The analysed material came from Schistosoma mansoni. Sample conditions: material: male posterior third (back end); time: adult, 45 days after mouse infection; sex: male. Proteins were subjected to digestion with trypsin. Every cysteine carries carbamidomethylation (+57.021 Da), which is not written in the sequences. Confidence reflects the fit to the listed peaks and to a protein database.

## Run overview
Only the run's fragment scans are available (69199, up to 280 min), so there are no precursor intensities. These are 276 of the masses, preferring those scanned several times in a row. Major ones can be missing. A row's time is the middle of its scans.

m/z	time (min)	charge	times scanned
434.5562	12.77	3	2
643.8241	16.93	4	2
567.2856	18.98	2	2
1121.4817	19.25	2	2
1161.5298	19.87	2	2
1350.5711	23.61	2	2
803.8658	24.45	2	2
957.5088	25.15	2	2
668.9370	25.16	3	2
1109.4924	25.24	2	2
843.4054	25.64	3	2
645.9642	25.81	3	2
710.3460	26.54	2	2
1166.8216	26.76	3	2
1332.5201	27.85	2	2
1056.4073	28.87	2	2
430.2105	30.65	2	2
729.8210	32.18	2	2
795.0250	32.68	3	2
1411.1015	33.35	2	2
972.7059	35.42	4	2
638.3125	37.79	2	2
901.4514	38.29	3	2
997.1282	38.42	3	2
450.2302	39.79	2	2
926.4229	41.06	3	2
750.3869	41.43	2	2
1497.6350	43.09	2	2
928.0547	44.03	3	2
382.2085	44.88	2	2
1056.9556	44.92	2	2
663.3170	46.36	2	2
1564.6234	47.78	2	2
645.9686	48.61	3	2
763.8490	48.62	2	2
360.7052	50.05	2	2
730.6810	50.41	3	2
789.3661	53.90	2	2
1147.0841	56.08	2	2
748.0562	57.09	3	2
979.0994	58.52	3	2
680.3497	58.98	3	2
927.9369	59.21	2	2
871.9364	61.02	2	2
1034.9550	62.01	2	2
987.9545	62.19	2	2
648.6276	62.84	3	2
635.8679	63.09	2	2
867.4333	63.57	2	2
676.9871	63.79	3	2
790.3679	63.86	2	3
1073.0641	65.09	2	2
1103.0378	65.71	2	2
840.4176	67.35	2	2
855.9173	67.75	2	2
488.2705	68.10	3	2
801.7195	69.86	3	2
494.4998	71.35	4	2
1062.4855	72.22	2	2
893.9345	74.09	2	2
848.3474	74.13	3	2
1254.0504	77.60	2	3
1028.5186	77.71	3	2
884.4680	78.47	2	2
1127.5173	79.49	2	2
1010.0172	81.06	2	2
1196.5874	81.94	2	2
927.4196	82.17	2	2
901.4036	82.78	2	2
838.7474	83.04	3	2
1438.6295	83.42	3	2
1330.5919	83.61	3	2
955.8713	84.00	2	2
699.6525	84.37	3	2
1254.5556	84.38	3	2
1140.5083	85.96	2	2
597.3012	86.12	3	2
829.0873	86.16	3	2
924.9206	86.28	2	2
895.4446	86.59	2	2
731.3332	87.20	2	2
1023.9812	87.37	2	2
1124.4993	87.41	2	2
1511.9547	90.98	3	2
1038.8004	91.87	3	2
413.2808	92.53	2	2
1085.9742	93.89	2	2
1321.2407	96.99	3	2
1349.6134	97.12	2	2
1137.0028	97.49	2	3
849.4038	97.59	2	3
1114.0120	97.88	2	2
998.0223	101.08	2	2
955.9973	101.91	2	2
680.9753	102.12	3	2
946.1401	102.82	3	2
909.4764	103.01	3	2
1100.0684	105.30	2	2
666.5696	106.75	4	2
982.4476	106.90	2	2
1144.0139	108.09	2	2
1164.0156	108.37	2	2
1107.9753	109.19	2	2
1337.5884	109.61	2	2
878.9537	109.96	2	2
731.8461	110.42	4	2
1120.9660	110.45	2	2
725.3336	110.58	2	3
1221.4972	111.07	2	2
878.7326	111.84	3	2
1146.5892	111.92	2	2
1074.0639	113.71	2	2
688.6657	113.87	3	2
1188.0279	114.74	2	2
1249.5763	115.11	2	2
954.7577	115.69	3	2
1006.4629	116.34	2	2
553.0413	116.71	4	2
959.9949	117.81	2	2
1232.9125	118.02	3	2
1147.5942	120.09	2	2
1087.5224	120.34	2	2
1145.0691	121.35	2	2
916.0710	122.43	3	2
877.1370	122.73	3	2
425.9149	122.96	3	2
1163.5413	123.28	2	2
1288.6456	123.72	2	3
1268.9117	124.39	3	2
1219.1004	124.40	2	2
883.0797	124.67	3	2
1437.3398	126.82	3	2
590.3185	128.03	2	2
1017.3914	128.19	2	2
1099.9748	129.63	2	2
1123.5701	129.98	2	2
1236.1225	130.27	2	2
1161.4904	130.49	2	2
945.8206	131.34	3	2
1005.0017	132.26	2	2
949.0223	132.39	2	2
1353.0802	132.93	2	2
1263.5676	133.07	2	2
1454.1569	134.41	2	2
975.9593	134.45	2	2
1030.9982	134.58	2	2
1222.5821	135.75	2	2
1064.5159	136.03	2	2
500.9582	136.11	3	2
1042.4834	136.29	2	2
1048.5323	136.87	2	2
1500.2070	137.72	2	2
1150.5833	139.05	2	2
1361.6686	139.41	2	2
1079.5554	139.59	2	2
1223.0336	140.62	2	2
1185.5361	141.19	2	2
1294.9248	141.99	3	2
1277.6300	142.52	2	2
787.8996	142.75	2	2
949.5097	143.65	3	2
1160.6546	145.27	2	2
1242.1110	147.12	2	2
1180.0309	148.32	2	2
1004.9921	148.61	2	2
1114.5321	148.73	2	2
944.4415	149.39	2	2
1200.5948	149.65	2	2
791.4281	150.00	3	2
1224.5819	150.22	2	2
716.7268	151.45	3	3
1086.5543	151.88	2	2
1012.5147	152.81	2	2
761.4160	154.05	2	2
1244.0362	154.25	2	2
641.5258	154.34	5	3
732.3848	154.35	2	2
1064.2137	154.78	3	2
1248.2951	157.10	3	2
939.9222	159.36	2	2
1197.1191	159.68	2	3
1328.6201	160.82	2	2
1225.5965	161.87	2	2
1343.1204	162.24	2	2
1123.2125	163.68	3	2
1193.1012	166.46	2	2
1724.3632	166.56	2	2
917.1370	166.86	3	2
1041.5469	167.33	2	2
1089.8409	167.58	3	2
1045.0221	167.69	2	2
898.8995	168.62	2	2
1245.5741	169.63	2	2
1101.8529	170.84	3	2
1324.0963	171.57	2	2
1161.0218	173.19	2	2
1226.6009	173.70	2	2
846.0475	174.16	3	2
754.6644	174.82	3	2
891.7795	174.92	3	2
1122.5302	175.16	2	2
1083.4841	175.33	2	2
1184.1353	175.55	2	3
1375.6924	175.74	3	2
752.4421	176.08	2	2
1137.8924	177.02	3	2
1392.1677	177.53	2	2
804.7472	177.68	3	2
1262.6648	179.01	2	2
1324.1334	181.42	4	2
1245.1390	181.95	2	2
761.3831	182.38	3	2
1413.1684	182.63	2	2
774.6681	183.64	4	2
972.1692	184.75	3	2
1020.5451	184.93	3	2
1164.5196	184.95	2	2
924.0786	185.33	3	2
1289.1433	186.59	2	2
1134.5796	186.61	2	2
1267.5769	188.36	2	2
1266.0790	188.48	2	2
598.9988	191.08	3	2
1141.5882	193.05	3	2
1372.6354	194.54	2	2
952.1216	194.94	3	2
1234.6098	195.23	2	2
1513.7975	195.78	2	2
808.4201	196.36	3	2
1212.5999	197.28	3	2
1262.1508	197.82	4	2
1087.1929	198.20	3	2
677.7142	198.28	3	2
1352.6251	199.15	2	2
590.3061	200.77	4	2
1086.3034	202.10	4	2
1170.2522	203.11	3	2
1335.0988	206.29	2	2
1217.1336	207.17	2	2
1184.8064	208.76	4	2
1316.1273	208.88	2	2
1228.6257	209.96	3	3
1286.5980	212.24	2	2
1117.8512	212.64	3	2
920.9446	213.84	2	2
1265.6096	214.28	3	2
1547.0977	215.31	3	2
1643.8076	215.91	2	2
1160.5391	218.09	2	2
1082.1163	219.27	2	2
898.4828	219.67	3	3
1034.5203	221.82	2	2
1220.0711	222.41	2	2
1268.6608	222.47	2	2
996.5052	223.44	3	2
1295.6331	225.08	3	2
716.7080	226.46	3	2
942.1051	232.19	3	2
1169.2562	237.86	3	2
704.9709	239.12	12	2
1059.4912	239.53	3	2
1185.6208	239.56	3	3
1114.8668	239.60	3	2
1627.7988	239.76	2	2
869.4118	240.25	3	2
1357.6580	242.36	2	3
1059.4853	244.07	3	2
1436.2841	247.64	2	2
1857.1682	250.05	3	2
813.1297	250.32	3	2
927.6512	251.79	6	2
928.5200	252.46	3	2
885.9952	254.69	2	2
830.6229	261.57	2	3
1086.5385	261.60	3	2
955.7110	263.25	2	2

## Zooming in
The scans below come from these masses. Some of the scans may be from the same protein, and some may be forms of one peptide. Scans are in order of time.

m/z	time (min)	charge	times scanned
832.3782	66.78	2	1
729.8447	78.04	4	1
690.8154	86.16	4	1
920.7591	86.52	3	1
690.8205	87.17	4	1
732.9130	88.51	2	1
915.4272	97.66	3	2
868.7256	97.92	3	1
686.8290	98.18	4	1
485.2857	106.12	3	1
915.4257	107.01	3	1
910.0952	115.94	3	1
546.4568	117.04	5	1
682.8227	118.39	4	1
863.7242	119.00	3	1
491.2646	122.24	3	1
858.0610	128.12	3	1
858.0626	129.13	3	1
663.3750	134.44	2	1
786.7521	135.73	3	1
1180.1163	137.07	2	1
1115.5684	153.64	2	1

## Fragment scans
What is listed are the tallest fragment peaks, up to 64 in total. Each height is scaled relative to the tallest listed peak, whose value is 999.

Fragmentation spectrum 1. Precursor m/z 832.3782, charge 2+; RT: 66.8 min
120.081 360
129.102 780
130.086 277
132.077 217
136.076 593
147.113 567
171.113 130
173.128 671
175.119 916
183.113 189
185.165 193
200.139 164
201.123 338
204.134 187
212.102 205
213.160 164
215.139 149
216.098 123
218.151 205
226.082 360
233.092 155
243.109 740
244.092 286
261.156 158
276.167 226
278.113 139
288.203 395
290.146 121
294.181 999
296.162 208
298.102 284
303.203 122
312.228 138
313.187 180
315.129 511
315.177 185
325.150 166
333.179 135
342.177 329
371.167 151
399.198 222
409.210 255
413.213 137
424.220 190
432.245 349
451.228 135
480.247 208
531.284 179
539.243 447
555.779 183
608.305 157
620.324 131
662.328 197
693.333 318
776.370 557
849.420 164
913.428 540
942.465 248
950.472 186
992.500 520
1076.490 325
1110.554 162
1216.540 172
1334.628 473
Sequences that fit:
#1 SISDNAYHNMLQDR | confident
Protein: Paramyosin (A0A3Q0KIP4)
Marked peaks:
175.12	y1
290.15	y2
531.28	y4
662.33	y5
776.37	y6
913.43	y7
1076.49	y8
201.12	b2
183.11	b2-H2O
173.13	a2
136.08	immonium Y

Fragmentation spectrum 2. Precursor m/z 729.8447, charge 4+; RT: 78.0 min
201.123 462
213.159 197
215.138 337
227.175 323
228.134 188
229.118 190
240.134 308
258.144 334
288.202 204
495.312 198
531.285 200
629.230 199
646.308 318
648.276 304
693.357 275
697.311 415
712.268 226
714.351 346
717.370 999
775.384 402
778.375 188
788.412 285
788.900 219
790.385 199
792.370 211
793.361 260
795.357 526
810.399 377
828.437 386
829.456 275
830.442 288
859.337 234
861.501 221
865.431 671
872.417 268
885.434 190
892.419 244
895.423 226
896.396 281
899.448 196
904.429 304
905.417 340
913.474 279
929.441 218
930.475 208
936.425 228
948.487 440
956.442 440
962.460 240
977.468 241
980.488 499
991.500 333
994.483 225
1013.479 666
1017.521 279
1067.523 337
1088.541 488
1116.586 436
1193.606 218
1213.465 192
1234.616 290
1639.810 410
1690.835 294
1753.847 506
Sequences that fit:
#1 RRGEM(+15.99)PPHIFSISDNAYHNM(+15.99)LQDR | possible
Protein: Paramyosin (A0A3Q0KIP4), if the peptide is right
Marked peaks:
531.29	y4
792.37	y6
929.44	y7
646.31	b5
977.47	b8
1639.81	b14
1753.85	b15
994.48	b17^2
865.43	y7-CH4SO
913.47	b8-CH4SO
904.43	b16-NH3^2

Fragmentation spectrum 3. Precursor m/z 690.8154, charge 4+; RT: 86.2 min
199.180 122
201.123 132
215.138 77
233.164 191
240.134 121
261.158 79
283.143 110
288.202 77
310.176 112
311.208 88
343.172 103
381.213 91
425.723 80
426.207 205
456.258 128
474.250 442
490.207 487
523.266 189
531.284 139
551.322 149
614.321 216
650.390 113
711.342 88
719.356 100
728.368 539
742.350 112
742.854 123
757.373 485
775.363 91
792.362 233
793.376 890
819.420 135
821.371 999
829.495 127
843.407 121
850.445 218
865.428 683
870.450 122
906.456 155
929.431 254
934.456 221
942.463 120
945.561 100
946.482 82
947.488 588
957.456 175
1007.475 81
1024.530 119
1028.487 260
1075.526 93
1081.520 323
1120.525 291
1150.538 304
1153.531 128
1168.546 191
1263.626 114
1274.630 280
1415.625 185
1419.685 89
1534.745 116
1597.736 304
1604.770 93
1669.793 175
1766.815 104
Sequences that fit:
#1 RGEM(+15.99)PPHIFSISDNAYHNM(+15.99)LQDR | probable
Protein: Paramyosin (A0A3Q0KIP4)
Marked peaks:
531.28	y4
792.36	y6
929.43	y7
343.17	b3
490.21	b4
821.37	b7
934.46	b8
1081.52	b9
1168.55	b10
742.35	b13^2
1597.74	b14
614.32	y5-CH4SO
728.37	y6-CH4SO
865.43	y7-CH4SO
1028.49	y8-CH4SO
1415.63	y12-CH4SO
426.21	b4-CH4SO
757.37	b7-CH4SO
870.45	b8-CH4SO
1150.54	b10-H2O
1263.63	b11-H2O
1604.77	b15-CH4SO
793.38	a7
906.46	a8
742.85	b13^2 iso1

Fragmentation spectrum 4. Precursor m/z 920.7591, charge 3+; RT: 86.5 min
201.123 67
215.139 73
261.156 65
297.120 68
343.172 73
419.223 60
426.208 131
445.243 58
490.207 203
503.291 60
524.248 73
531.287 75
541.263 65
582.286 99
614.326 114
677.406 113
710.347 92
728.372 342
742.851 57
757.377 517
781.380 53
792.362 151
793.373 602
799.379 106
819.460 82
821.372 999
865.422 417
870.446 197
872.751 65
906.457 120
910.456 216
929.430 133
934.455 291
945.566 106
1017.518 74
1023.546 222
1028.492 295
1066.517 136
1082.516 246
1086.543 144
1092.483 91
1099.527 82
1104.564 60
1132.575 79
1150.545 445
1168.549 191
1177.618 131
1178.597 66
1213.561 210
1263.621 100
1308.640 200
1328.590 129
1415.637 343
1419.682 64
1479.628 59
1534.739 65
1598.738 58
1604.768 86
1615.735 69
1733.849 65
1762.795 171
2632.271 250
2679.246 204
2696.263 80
Same neutral mass as scan 3, in a different charge state and at about the same time. Recurring here: scan 3's b3, b4, b7, b8, b10, y4, y6 and y7.
Sequences that fit:
#1 RGEM(+15.99)PPHIFSISDNAYHNM(+15.99)LQDR | confident
Protein: Paramyosin (A0A3Q0KIP4)
Marked peaks:
531.29	y4
792.36	y6
929.43	y7
1092.48	y8
1479.63	y12
343.17	b3
490.21	b4
821.37	b7
934.46	b8
541.26	b9^2
1168.55	b10
799.38	b14^2
614.33	y5-CH4SO
728.37	y6-CH4SO
865.42	y7-CH4SO
1028.49	y8-CH4SO
1099.53	y9-CH4SO
1213.56	y10-CH4SO
1328.59	y11-CH4SO
1615.74	y14-CH4SO
426.21	b4-CH4SO
757.38	b7-CH4SO
1017.52	b9-CH4SO
1104.56	b10-CH4SO
1150.55	b10-H2O
1263.62	b11-H2O
1604.77	b15-CH4SO
793.37	a7
906.46	a8

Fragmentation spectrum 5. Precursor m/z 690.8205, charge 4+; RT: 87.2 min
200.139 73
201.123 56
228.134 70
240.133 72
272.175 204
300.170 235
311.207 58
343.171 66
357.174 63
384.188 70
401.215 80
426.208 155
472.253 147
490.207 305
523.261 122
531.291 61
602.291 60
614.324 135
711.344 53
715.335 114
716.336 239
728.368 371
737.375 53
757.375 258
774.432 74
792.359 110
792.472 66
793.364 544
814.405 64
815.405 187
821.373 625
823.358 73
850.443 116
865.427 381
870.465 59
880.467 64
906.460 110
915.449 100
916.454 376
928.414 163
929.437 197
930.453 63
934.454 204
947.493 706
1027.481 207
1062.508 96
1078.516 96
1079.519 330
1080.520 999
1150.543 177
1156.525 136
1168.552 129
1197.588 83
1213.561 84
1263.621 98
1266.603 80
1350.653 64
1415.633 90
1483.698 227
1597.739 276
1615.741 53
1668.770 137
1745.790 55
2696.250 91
Same neutral mass as scan 4, at another charge. The peaks in common include that scan's b3, b4, b7, b8, b10, y4 and y6.
Sequences that fit:
#1 RGEM(+15.99)PPHIFSISDNAYHNM(+15.99)LQDR | confident
Protein: Paramyosin (A0A3Q0KIP4)
Marked peaks:
531.29	y4
792.36	y6
343.17	b3
490.21	b4
821.37	b7
934.45	b8
1168.55	b10
1483.70	b13
1597.74	b14
1668.77	b15
614.32	y5-CH4SO
728.37	y6-CH4SO
865.43	y7-CH4SO
1213.56	y10-CH4SO
1415.63	y12-CH4SO
1615.74	y14-CH4SO
426.21	b4-CH4SO
523.26	b5-CH4SO
757.38	b7-CH4SO
916.45	b8-H2O
1150.54	b10-H2O
1263.62	b11-H2O
1350.65	b12-H2O
906.46	a8
357.17	LQD internal
Looks chimeric with: LWYTVNEAPER (2+, m/z 689.34): b2 300.17, y3 401.22, y4 472.25, y6 715.34, y7 814.41, y8 915.45, y9 1078.52

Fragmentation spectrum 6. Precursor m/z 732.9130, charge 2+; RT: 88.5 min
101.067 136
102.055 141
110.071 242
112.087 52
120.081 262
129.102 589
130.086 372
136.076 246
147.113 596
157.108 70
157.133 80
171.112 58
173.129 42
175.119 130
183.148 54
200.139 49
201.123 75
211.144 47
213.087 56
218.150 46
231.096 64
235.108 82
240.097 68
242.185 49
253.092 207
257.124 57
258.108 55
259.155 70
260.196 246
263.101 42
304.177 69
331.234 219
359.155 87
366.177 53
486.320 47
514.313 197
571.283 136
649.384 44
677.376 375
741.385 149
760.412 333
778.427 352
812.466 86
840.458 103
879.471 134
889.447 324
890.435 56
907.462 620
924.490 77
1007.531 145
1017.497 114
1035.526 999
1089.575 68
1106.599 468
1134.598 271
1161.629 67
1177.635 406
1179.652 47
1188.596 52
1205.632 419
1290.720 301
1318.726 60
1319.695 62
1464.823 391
Sequences that fit:
#1 RFPIYTEQVALK | confident
Protein: Paramyosin (A0A3Q0KIP4)
Marked peaks:
147.11	y1
260.20	y2
331.23	y3
304.18	b2
514.31	b4
677.38	b5
778.43	b6
907.46	b7
1035.53	b8
1134.60	b9
1205.63	b10
1318.73	b11
129.10	y1-H2O
130.09	y1-NH3
242.19	y2-H2O
760.41	b6-H2O
890.44	b7-NH3
1188.60	b10-NH3
486.32	a4
649.38	a5
879.47	a7
1007.53	a8
1106.60	a9
1177.64	a10
1290.72	a11
1464.82	p
171.11	VA internal
183.15	PI-CO internal
211.14	PI internal
213.09	TE-H2O internal
231.10	TE internal
240.10	EQ-H2O internal
258.11	EQ internal
359.16	TEQ internal
102.06	immonium E
112.09	immonium R-NH3
120.08	immonium F
136.08	immonium Y

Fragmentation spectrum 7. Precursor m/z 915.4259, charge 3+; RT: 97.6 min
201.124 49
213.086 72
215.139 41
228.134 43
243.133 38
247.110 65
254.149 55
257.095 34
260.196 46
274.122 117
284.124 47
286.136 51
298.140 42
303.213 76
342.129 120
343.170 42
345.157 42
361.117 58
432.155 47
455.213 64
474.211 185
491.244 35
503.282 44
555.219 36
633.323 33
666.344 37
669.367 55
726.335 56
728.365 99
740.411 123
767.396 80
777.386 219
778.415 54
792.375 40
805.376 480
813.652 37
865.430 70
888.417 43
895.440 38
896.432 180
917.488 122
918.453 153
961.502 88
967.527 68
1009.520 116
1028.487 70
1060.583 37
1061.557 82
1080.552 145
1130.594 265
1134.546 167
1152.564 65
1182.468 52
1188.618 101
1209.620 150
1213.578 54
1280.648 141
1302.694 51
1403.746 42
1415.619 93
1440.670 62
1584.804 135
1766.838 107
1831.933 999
Compared with scan 3, the neutral mass is about 15.98 Da lighter. Recurring here: scan 3's b3 and y6. Moved by the same mass: that scan's b7 to 805.38, b10 to 1152.56.
Sequences that fit:
#1 RGEMPPHIFSISDNAYHNM(+15.99)LQDR | probable
Protein: Paramyosin (A0A3Q0KIP4)
Marked peaks:
792.38	y6
343.17	b3
474.21	b4
286.14	b5^2
805.38	b7
918.45	b8
1152.56	b10
633.32	b11^2
728.37	y6-CH4SO
865.43	y7-CH4SO
1028.49	y8-CH4SO
1415.62	y12-CH4SO
1134.55	b10-H2O
777.39	a7

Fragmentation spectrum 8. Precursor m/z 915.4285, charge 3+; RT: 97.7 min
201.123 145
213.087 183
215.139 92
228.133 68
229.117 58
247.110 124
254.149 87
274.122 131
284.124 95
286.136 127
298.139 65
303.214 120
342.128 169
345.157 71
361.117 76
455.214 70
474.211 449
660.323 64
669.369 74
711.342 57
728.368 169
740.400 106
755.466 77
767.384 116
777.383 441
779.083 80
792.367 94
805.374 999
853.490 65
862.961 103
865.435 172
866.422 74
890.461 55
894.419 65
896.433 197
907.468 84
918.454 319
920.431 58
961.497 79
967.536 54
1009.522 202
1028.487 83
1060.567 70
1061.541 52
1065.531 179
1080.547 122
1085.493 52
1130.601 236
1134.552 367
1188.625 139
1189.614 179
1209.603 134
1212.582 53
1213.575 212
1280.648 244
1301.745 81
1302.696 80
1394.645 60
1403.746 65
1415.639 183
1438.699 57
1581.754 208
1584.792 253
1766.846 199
Same precursor as scan 7 and at about the same time. The peaks in common include that scan's b4, b5^2, b7, b8 and y6.
Sequences that fit:
#1 RGEMPPHIFSISDNAYHNM(+15.99)LQDR | probable
Protein: Paramyosin (A0A3Q0KIP4)
Marked peaks:
792.37	y6
474.21	b4
286.14	b5^2
805.37	b7
918.45	b8
1065.53	b9
1581.75	b14
660.32	y5-H2O
728.37	y6-CH4SO
1028.49	y8-CH4SO
1213.58	y10-CH4SO
1134.55	b10-H2O
777.38	a7
890.46	a8

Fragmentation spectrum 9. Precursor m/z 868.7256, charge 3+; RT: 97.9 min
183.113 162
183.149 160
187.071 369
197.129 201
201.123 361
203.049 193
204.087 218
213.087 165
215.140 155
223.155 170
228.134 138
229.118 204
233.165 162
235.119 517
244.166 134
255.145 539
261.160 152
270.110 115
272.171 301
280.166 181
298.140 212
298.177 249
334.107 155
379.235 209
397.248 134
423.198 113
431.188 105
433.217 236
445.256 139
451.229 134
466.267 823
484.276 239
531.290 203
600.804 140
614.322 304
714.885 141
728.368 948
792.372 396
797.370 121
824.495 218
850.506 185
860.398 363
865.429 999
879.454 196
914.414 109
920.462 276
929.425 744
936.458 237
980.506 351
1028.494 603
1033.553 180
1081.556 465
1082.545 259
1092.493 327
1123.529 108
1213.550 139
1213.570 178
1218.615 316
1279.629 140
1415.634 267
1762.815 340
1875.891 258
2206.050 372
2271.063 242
Relative to scan 3, the neutral mass is about 156.08 Da lighter. Shared peaks include scan 3's y4, y6 and y7.
Sequences that fit:
#1 GEM(+15.99)PPHIFSISDNAYHNM(+15.99)LQDR | probable
Protein: Paramyosin (A0A3Q0KIP4)
Marked peaks:
531.29	y4
792.37	y6
929.43	y7
1092.49	y8
2271.06	y19
187.07	b2
334.11	b3
614.32	y5-CH4SO
728.37	y6-CH4SO
865.43	y7-CH4SO
1028.49	y8-CH4SO
1213.57	y10-CH4SO
1415.63	y12-CH4SO
1762.82	y15-CH4SO
1875.89	y16-CH4SO
270.11	b3-CH4SO

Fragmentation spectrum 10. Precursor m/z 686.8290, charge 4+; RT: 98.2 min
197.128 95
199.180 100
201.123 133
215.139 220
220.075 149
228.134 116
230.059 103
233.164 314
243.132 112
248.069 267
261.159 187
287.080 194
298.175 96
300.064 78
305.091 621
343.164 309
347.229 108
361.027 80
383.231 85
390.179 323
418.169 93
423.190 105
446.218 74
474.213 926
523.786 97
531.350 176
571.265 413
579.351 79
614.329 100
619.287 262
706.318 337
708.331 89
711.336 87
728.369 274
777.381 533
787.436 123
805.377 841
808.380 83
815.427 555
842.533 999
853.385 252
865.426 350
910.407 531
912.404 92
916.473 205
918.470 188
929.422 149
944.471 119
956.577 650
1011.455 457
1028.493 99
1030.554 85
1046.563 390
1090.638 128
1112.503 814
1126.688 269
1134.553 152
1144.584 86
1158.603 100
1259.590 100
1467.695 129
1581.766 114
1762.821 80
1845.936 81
Same neutral mass as scan 8, in a different charge state and at about the same time. The peaks in common include scan 8's b4, b7, b8 and b14.
Sequences that fit:
#1 RGEMPPHIFSISDNAYHNM(+15.99)LQDR | probable
Protein: Paramyosin (A0A3Q0KIP4)
Marked peaks:
929.42	y7
474.21	b4
571.27	b5
805.38	b7
918.47	b8
1467.70	b13
1581.77	b14
614.33	y5-CH4SO
728.37	y6-CH4SO
865.43	y7-CH4SO
912.40	y7-NH3
1028.49	y8-CH4SO
1762.82	y15-CH4SO
1134.55	b10-H2O
446.22	a4
777.38	a7
Looks chimeric with: CSGINPTIALTVK (2+, m/z 687.38): b2 248.07, b3 305.09, y3 347.23, y5 531.35, y8 842.53, y9 956.58, y11 1126.69

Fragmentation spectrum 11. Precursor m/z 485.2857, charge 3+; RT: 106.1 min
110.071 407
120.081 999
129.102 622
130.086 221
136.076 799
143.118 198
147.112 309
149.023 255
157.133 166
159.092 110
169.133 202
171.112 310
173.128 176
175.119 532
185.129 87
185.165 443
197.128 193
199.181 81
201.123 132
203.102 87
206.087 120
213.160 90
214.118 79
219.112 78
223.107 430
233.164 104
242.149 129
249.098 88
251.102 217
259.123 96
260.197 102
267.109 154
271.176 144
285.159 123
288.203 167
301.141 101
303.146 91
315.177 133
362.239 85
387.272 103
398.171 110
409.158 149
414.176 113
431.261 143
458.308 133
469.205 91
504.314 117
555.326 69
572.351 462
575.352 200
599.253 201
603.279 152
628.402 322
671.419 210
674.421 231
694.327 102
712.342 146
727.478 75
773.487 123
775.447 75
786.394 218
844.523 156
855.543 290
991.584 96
Sequences that fit:
#1 VISYFAVVAAASKK | confident
Protein: Paramyosin (A0A3Q0KIP4)
Marked peaks:
147.11	y1
362.24	y3
504.31	y5
575.35	y6
674.42	y7
773.49	y8
844.52	y9
991.58	y10
213.16	b2
129.10	y1-H2O
130.09	y1-NH3
185.17	a2
214.12	AAA internal
242.15	VAA internal
398.17	SYF internal
469.21	SYFA internal
120.08	immonium F
136.08	immonium Y

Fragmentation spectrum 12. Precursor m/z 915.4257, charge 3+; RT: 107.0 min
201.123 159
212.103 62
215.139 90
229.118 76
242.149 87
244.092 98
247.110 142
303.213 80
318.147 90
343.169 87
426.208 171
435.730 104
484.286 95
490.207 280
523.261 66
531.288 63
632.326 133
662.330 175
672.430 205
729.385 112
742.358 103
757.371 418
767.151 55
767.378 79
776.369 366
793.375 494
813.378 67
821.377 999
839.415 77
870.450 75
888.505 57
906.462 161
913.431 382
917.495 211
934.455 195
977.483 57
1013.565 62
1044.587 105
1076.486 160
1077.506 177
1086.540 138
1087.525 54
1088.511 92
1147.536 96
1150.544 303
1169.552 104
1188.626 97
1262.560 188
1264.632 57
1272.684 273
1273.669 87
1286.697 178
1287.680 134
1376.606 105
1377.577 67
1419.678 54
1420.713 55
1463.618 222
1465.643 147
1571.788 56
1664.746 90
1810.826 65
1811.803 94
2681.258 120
Compared with scan 3, the neutral mass is about 15.98 Da lighter. Recurring here: scan 3's b3, b4, b7, b8, b13^2 and y4. Shifted by that mass: scan 3's y6 to 776.37.
Sequences that fit:
#1 RGEM(+15.99)PPHIFSISDNAYHNMLQDR | confident
Protein: Paramyosin (A0A3Q0KIP4)
Marked peaks:
531.29	y4
662.33	y5
776.37	y6
913.43	y7
1076.49	y8
1147.54	y9
1376.61	y11
1463.62	y12
1810.83	y15
343.17	b3
490.21	b4
821.38	b7
934.46	b8
742.36	b13^2
426.21	b4-CH4SO
523.26	b5-CH4SO
757.37	b7-CH4SO
1150.54	b10-H2O
1264.63	b11-NH3
632.33	b11-H2O^2
793.38	a7
906.46	a8

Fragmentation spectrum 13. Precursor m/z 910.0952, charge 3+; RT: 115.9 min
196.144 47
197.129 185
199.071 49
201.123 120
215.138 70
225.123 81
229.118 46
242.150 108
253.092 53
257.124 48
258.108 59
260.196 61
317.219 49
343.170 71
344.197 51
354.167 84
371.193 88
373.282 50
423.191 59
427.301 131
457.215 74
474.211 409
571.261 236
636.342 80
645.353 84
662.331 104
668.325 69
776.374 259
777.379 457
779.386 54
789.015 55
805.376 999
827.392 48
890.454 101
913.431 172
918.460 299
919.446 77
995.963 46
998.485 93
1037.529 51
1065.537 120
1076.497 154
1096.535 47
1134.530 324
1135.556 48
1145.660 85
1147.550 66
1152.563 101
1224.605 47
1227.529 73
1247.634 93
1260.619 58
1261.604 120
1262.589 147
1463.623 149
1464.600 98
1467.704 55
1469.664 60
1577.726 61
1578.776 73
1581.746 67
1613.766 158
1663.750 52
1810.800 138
Against scan 12, this peptide measures about 15.99 Da lighter. Shared peaks include that scan's b3, y5, y6, y7, y8, y9, y12 and y15. Shifted by that mass: scan 12's b4 to 474.21, b7 to 805.38, b8 to 918.46.
Sequences that fit:
#1 RGEMPPHIFSISDNAYHNMLQDR | confident
Protein: Paramyosin (A0A3Q0KIP4)
Marked peaks:
662.33	y5
776.37	y6
913.43	y7
457.22	y7^2
1076.50	y8
1147.55	y9
1463.62	y12
1663.75	y14
1810.80	y15
343.17	b3
474.21	b4
571.26	b5
668.33	b6
805.38	b7
918.46	b8
1065.54	b9
1152.56	b10
1467.70	b13
1581.75	b14
1134.53	b10-H2O
1135.56	b10-NH3
1247.63	b11-H2O
777.38	a7
1037.53	a9
201.12	SI internal
242.15	LQ internal

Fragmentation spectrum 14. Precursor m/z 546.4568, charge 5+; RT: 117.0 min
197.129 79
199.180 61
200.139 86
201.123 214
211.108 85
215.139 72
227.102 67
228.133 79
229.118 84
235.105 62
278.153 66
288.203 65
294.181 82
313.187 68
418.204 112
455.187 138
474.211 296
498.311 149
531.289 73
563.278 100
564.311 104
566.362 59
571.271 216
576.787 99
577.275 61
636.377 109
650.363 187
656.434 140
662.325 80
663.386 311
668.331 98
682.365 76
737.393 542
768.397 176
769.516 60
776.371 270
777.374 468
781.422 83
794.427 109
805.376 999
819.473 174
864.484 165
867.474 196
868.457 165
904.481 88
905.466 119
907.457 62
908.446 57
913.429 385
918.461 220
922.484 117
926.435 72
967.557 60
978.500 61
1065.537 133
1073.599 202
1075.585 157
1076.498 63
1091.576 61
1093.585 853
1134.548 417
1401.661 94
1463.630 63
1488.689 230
Same neutral mass as scan 13, at another charge. The peaks in common include that scan's b7, b8, b9, y5, y6, y7, y8 and y12.
Sequences that fit:
#1 RGEMPPHIFSISDNAYHNMLQDR | probable
Protein: Paramyosin (A0A3Q0KIP4)
Marked peaks:
418.20	y3
531.29	y4
662.33	y5
776.37	y6
913.43	y7
1076.50	y8
1463.63	y12
474.21	b4
571.27	b5
805.38	b7
918.46	b8
1065.54	b9
576.79	b10^2
1134.55	b10-H2O

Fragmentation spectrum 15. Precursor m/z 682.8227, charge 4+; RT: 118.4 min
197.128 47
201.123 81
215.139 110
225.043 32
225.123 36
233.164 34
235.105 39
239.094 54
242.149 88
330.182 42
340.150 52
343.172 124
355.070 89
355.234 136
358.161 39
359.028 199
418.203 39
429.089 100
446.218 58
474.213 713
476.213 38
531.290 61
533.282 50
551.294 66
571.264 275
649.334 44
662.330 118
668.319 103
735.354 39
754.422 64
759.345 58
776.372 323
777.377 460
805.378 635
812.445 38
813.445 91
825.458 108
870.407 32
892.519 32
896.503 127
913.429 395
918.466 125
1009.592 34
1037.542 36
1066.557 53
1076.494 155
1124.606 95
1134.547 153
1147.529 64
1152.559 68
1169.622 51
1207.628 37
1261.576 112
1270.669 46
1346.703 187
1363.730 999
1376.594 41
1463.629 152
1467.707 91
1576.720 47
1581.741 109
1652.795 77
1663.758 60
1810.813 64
The same neutral mass as scan 13, in a different charge state, but 2 min later. Recurring here: scan 13's y5, y6, y7, y8, y9, y12, y14 and y15.
Sequences that fit:
#1 RGEMPPHIFSISDNAYHNMLQDR | confident
Protein: Paramyosin (A0A3Q0KIP4)
Marked peaks:
418.20	y3
531.29	y4
662.33	y5
776.37	y6
913.43	y7
1076.49	y8
1147.53	y9
1261.58	y10
1376.59	y11
1463.63	y12
1576.72	y13
1663.76	y14
1810.81	y15
343.17	b3
474.21	b4
571.26	b5
668.32	b6
805.38	b7
918.47	b8
1152.56	b10
1467.71	b13
1581.74	b14
1652.80	b15
759.35	y6-NH3
1134.55	b10-H2O
446.22	a4
777.38	a7
201.12	SI internal
242.15	LQ internal

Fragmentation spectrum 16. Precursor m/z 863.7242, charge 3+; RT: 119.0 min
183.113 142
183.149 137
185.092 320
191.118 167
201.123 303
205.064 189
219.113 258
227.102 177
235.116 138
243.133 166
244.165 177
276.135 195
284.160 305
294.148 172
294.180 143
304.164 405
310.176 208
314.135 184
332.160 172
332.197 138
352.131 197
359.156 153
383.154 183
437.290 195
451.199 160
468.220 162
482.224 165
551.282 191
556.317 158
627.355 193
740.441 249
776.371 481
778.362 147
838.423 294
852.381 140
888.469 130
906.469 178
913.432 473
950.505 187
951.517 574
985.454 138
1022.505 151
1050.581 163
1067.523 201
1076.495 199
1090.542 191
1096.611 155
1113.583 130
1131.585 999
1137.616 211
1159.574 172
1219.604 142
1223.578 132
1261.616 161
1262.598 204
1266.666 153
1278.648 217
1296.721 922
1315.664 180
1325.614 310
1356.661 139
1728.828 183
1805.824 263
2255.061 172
Sequences that fit:
#1 GEM(+15.99)PPHIFSISDNAYHNMLQDR picked at isotope +1 | unlikely
#2 GEMP(+15.99)PHIFSISDNAYHNMLQDR picked at isotope +1 | unlikely
#3 GEMPP(+15.99)HIFSISDNAYHNMLQDR picked at isotope +1 | unlikely
#4 GEM(+15.99)PPHIFSISDN(+0.98)AYHNMLQDR | unlikely
Protein: Paramyosin (A0A3Q0KIP4), if the peptide is right
Marked peaks for the leading candidate:
776.37	y6
913.43	y7
1076.50	y8
2255.06	y19
778.36	b7

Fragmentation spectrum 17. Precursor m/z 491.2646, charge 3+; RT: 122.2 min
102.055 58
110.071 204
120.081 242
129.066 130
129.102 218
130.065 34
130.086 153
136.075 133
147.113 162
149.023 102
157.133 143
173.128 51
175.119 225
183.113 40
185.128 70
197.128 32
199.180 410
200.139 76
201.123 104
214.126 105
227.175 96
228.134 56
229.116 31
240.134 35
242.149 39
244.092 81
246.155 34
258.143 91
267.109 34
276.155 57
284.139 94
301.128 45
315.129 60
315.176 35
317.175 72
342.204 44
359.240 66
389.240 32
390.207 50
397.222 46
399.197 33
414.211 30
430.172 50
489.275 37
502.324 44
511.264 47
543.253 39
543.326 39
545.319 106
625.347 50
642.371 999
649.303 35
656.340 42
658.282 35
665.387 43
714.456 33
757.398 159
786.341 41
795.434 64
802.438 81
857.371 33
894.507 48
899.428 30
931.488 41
Sequences that fit:
#1 IAGADIEHYLLEK | confident
Protein: Paramyosin (A0A3Q0KIP4)
Marked peaks:
147.11	y1
276.16	y2
389.24	y3
502.32	y4
665.39	y5
802.44	y6
931.49	y7
185.13	b2
242.15	b3
129.10	y1-H2O
130.09	y1-NH3
258.14	y2-H2O
157.13	a2
244.09	GAD internal
315.13	AGAD internal
414.21	HYL internal
430.17	EHY internal
543.25	IEHY internal
102.06	immonium E
110.07	immonium H
136.08	immonium Y

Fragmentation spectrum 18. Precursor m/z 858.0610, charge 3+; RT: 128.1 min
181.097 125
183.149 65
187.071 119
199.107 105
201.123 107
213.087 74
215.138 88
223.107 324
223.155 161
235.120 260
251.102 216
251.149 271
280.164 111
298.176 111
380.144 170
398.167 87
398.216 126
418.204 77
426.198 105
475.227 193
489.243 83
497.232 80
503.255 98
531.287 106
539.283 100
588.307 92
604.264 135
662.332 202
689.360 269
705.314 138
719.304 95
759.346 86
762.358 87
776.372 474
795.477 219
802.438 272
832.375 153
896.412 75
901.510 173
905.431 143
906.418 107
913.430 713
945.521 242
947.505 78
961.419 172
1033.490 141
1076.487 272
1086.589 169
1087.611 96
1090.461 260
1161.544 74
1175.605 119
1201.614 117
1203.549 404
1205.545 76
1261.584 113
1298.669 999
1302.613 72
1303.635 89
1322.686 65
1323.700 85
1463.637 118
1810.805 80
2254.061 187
Against scan 14, this peptide measures about 156.09 Da lighter. Shared peaks include scan 14's y3, y4, y5, y6, y7, y8 and y12. Moved by the same mass: that scan's b8 to 762.36 (b7 here).
Sequences that fit:
#1 GEMPPHIFSISDNAYHNMLQDR | confident
Protein: Paramyosin (A0A3Q0KIP4)
Marked peaks:
418.20	y3
531.29	y4
662.33	y5
776.37	y6
913.43	y7
1076.49	y8
1261.58	y10
1463.64	y12
832.38	y14^2
1810.81	y15
187.07	b2
762.36	b7
759.35	y6-NH3
896.41	y7-NH3
398.22	HIF internal

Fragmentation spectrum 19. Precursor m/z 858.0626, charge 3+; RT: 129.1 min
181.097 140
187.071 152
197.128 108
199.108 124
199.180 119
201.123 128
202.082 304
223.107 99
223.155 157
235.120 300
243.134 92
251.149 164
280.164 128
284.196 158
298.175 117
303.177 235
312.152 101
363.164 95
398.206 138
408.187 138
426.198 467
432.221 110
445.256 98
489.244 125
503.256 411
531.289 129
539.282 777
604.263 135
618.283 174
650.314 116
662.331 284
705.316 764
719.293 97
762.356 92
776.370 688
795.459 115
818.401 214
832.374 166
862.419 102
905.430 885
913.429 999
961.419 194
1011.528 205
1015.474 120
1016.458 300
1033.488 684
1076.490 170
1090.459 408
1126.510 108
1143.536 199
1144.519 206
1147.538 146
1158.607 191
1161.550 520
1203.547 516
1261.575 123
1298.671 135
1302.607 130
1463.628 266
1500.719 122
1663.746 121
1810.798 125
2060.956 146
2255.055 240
The same precursor as scan 18. Recurring here: that scan's y5, y6, y7, y8, y10, y12, y14^2 and y15.
Sequences that fit:
#1 GEMPPHIFSISDNAYHNMLQDR | confident
Protein: Paramyosin (A0A3Q0KIP4)
Marked peaks:
531.29	y4
662.33	y5
776.37	y6
913.43	y7
1076.49	y8
1147.54	y9
1261.58	y10
1463.63	y12
1663.75	y14
832.37	y14^2
1810.80	y15
2060.96	y17
2255.06	y19
187.07	b2
762.36	b7
445.26	PPHI internal

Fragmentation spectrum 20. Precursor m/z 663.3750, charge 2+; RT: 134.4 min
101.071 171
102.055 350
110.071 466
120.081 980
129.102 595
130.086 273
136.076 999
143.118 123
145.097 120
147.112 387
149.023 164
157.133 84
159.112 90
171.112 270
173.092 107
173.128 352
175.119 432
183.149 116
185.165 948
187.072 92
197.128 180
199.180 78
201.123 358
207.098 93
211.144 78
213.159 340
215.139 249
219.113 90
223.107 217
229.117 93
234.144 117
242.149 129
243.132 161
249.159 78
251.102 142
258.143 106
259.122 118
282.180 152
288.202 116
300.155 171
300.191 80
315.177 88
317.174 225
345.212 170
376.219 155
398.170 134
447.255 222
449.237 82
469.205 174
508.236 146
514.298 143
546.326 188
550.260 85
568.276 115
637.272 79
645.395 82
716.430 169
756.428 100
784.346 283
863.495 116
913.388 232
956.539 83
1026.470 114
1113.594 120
Against scan 11, this peptide measures about 128.10 Da lighter. Recurring here: that scan's b2 and y1. Moved by the same mass: that scan's y3 to 234.14 (y2 here), y5 to 376.22 (y4 here), y6 to 447.26 (y5 here), y7 to 546.33 (y6 here), y8 to 645.40 (y7 here).
Sequences that fit:
#1 VISYFAVVAAASK | confident
Protein: Paramyosin (A0A3Q0KIP4)
Marked peaks:
147.11	y1
234.14	y2
376.22	y4
447.26	y5
546.33	y6
645.40	y7
716.43	y8
863.50	y9
1113.59	y11
213.16	b2
300.19	b3
129.10	y1-H2O
130.09	y1-NH3
282.18	b3-H2O
185.17	a2
242.15	VAA internal
398.17	SYF internal
469.21	SYFA internal
120.08	immonium F
136.08	immonium Y

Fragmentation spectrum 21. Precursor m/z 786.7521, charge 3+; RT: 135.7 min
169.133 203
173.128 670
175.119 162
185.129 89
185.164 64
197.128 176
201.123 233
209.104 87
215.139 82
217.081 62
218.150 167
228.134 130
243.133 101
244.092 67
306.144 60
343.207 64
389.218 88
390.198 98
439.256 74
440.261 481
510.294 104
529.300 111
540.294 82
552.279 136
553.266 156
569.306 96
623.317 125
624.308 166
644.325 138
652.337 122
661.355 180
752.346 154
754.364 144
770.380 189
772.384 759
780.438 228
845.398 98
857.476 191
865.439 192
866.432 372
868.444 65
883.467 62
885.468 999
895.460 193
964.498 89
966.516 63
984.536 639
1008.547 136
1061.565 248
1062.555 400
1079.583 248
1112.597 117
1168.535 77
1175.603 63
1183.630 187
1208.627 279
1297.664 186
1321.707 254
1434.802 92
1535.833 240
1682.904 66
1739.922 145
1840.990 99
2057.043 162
Sequences that fit:
#1 KGTLEDQIVQANPVLEAYGNAK | probable
Protein: Paramyosin (A0A3Q0KIP4)
Marked peaks:
218.15	y2
389.22	y4
552.28	y5
623.32	y6
752.35	y7
865.44	y8
964.50	y9
1061.57	y10
1175.60	y11
529.30	b5
644.33	b6
772.38	b7
885.47	b8
984.54	b9
1112.60	b10
1183.63	b11
1297.66	b12
201.12	y2-NH3
754.36	b7-H2O
868.44	b8-NH3
966.52	b9-H2O
895.46	b17-NH3^2
857.48	a8
169.13	PV-CO internal
197.13	PV internal
215.14	TL internal
228.13	VQ internal
243.13	LE internal
244.09	DQ internal
439.26	PVLE internal
510.29	PVLEA internal

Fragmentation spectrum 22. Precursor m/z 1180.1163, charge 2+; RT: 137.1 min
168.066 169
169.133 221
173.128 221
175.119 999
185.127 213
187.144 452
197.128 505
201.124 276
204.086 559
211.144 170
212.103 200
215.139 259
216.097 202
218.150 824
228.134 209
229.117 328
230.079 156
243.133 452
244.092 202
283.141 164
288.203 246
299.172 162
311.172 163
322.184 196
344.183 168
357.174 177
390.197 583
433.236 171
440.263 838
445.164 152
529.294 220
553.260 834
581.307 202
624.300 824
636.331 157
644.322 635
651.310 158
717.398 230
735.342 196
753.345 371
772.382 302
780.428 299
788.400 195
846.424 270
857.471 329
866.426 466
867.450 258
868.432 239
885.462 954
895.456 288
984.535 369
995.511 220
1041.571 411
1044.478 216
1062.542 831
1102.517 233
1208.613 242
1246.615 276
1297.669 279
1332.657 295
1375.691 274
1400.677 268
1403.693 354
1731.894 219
Against scan 21, the neutral mass is about 0.98 Da heavier. The peaks in common include that scan's b5, b6, b7, b8, b9, b12 and y2. Moved by the same mass: that scan's y4 to 390.20, y5 to 553.26, y6 to 624.30, y7 to 753.35, y8 to 866.43.
Sequences that fit:
#1 KGTLEDQIVQANPVLEAYGN(+0.98)AK | confident
Protein: Paramyosin (A0A3Q0KIP4)
Marked peaks:
218.15	y2
390.20	y4
553.26	y5
624.30	y6
753.35	y7
866.43	y8
1062.54	y10
1375.69	y13
529.29	b5
644.32	b6
772.38	b7
885.46	b8
984.54	b9
1297.67	b12
201.12	y2-NH3
867.45	b8-H2O
868.43	b8-NH3
895.46	b17-NH3^2
857.47	a8
169.13	PV-CO internal
187.14	TL-CO internal
197.13	PV internal
212.10	NP internal
215.14	TL internal
216.10	DQ-CO internal
228.13	VQ internal
243.13	LE internal
244.09	DQ internal
283.14	ANP internal
299.17	VQA internal
311.17	NPV internal
344.18	TLE internal
357.17	DQI internal

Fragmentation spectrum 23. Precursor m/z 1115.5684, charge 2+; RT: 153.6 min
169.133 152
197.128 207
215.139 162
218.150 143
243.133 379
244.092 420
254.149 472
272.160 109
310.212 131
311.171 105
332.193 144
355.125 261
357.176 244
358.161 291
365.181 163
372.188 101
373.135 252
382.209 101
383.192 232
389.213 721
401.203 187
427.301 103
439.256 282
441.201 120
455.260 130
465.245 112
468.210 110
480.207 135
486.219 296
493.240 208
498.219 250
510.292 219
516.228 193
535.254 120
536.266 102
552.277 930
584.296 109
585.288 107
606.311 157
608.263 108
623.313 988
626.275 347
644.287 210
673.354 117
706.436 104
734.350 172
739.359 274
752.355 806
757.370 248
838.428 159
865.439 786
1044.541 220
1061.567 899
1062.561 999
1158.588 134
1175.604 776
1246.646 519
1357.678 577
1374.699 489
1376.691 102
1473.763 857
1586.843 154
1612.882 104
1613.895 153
Against scan 21, the neutral mass is about 128.11 Da lighter. Shared peaks include that scan's y2, y4, y5, y6, y7, y8, y10 and y11. Moved by the same mass: scan 21's b8 to 757.37 (b7 here).
Sequences that fit:
#1 GTLEDQIVQANPVLEAYGNAK | confident
Protein: Paramyosin (A0A3Q0KIP4)
Marked peaks:
218.15	y2
332.19	y3
389.21	y4
552.28	y5
623.31	y6
752.36	y7
865.44	y8
1061.57	y10
1175.60	y11
1246.65	y12
1374.70	y13
1473.76	y14
1586.84	y15
272.16	b3
401.20	b4
516.23	b5
644.29	b6
757.37	b7
372.19	y4-NH3
535.25	y5-NH3
734.35	y7-H2O
1044.54	y10-NH3
1357.68	y13-NH3
254.15	b3-H2O
383.19	b4-H2O
498.22	b5-H2O
626.28	b6-H2O
739.36	b7-H2O
838.43	b8-H2O
169.13	PV-CO internal
197.13	PV internal
215.14	TL internal
243.13	LE internal
244.09	DQ internal
310.21	PVL internal
311.17	NPV internal
355.13	EDQ-H2O internal
357.18	DQI internal
358.16	LED internal
373.14	EDQ internal
382.21	ANPV internal
439.26	PVLE internal
486.22	LEDQ internal
510.29	PVLEA internal
673.35	PVLEAY internal

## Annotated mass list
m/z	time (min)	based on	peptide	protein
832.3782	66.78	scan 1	SISDNAYHNMLQDR	Paramyosin (A0A3Q0KIP4)
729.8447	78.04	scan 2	RRGEM(+15.99)PPHIFSISDNAYHNM(+15.99)LQDR (only a guess)	Paramyosin (A0A3Q0KIP4), if the peptide is right
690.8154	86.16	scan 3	RGEM(+15.99)PPHIFSISDNAYHNM(+15.99)LQDR	Paramyosin (A0A3Q0KIP4)
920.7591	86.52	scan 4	RGEM(+15.99)PPHIFSISDNAYHNM(+15.99)LQDR	Paramyosin (A0A3Q0KIP4)
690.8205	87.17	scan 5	RGEM(+15.99)PPHIFSISDNAYHNM(+15.99)LQDR	Paramyosin (A0A3Q0KIP4)
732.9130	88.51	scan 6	RFPIYTEQVALK	Paramyosin (A0A3Q0KIP4)
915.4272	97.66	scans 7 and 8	RGEMPPHIFSISDNAYHNM(+15.99)LQDR	Paramyosin (A0A3Q0KIP4)
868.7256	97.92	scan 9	GEM(+15.99)PPHIFSISDNAYHNM(+15.99)LQDR	Paramyosin (A0A3Q0KIP4)
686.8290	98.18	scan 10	RGEMPPHIFSISDNAYHNM(+15.99)LQDR	Paramyosin (A0A3Q0KIP4)
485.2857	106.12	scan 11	VISYFAVVAAASKK	Paramyosin (A0A3Q0KIP4)
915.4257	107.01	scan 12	RGEM(+15.99)PPHIFSISDNAYHNMLQDR	Paramyosin (A0A3Q0KIP4)
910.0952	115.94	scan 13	RGEMPPHIFSISDNAYHNMLQDR	Paramyosin (A0A3Q0KIP4)
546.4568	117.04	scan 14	RGEMPPHIFSISDNAYHNMLQDR	Paramyosin (A0A3Q0KIP4)
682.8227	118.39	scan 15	RGEMPPHIFSISDNAYHNMLQDR	Paramyosin (A0A3Q0KIP4)
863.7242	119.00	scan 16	GEM(+15.99)PPHIFSISDNAYHNMLQDR picked at isotope +1 (only a guess)	Paramyosin (A0A3Q0KIP4), if the peptide is right
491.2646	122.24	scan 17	IAGADIEHYLLEK	Paramyosin (A0A3Q0KIP4)
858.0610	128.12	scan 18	GEMPPHIFSISDNAYHNMLQDR	Paramyosin (A0A3Q0KIP4)
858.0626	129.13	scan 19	GEMPPHIFSISDNAYHNMLQDR	Paramyosin (A0A3Q0KIP4)
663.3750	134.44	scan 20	VISYFAVVAAASK	Paramyosin (A0A3Q0KIP4)
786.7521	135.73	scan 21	KGTLEDQIVQANPVLEAYGNAK	Paramyosin (A0A3Q0KIP4)
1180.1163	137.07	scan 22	KGTLEDQIVQANPVLEAYGN(+0.98)AK	Paramyosin (A0A3Q0KIP4)
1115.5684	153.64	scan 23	GTLEDQIVQANPVLEAYGNAK	Paramyosin (A0A3Q0KIP4)

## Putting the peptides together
- Scans 1, 3, 4, 5, 6, 7, 8, 9, 10, 11, 12, 13, 14, 15, 17, 18, 19, 20, 21, 22 and 23: 9 peptides of Paramyosin (A0A3Q0KIP4). These scans cover residues 124-135, 141-163, 185-198, 206-227 and 251-263 of its 1946 residues. Scans 2 and 16 may belong here too.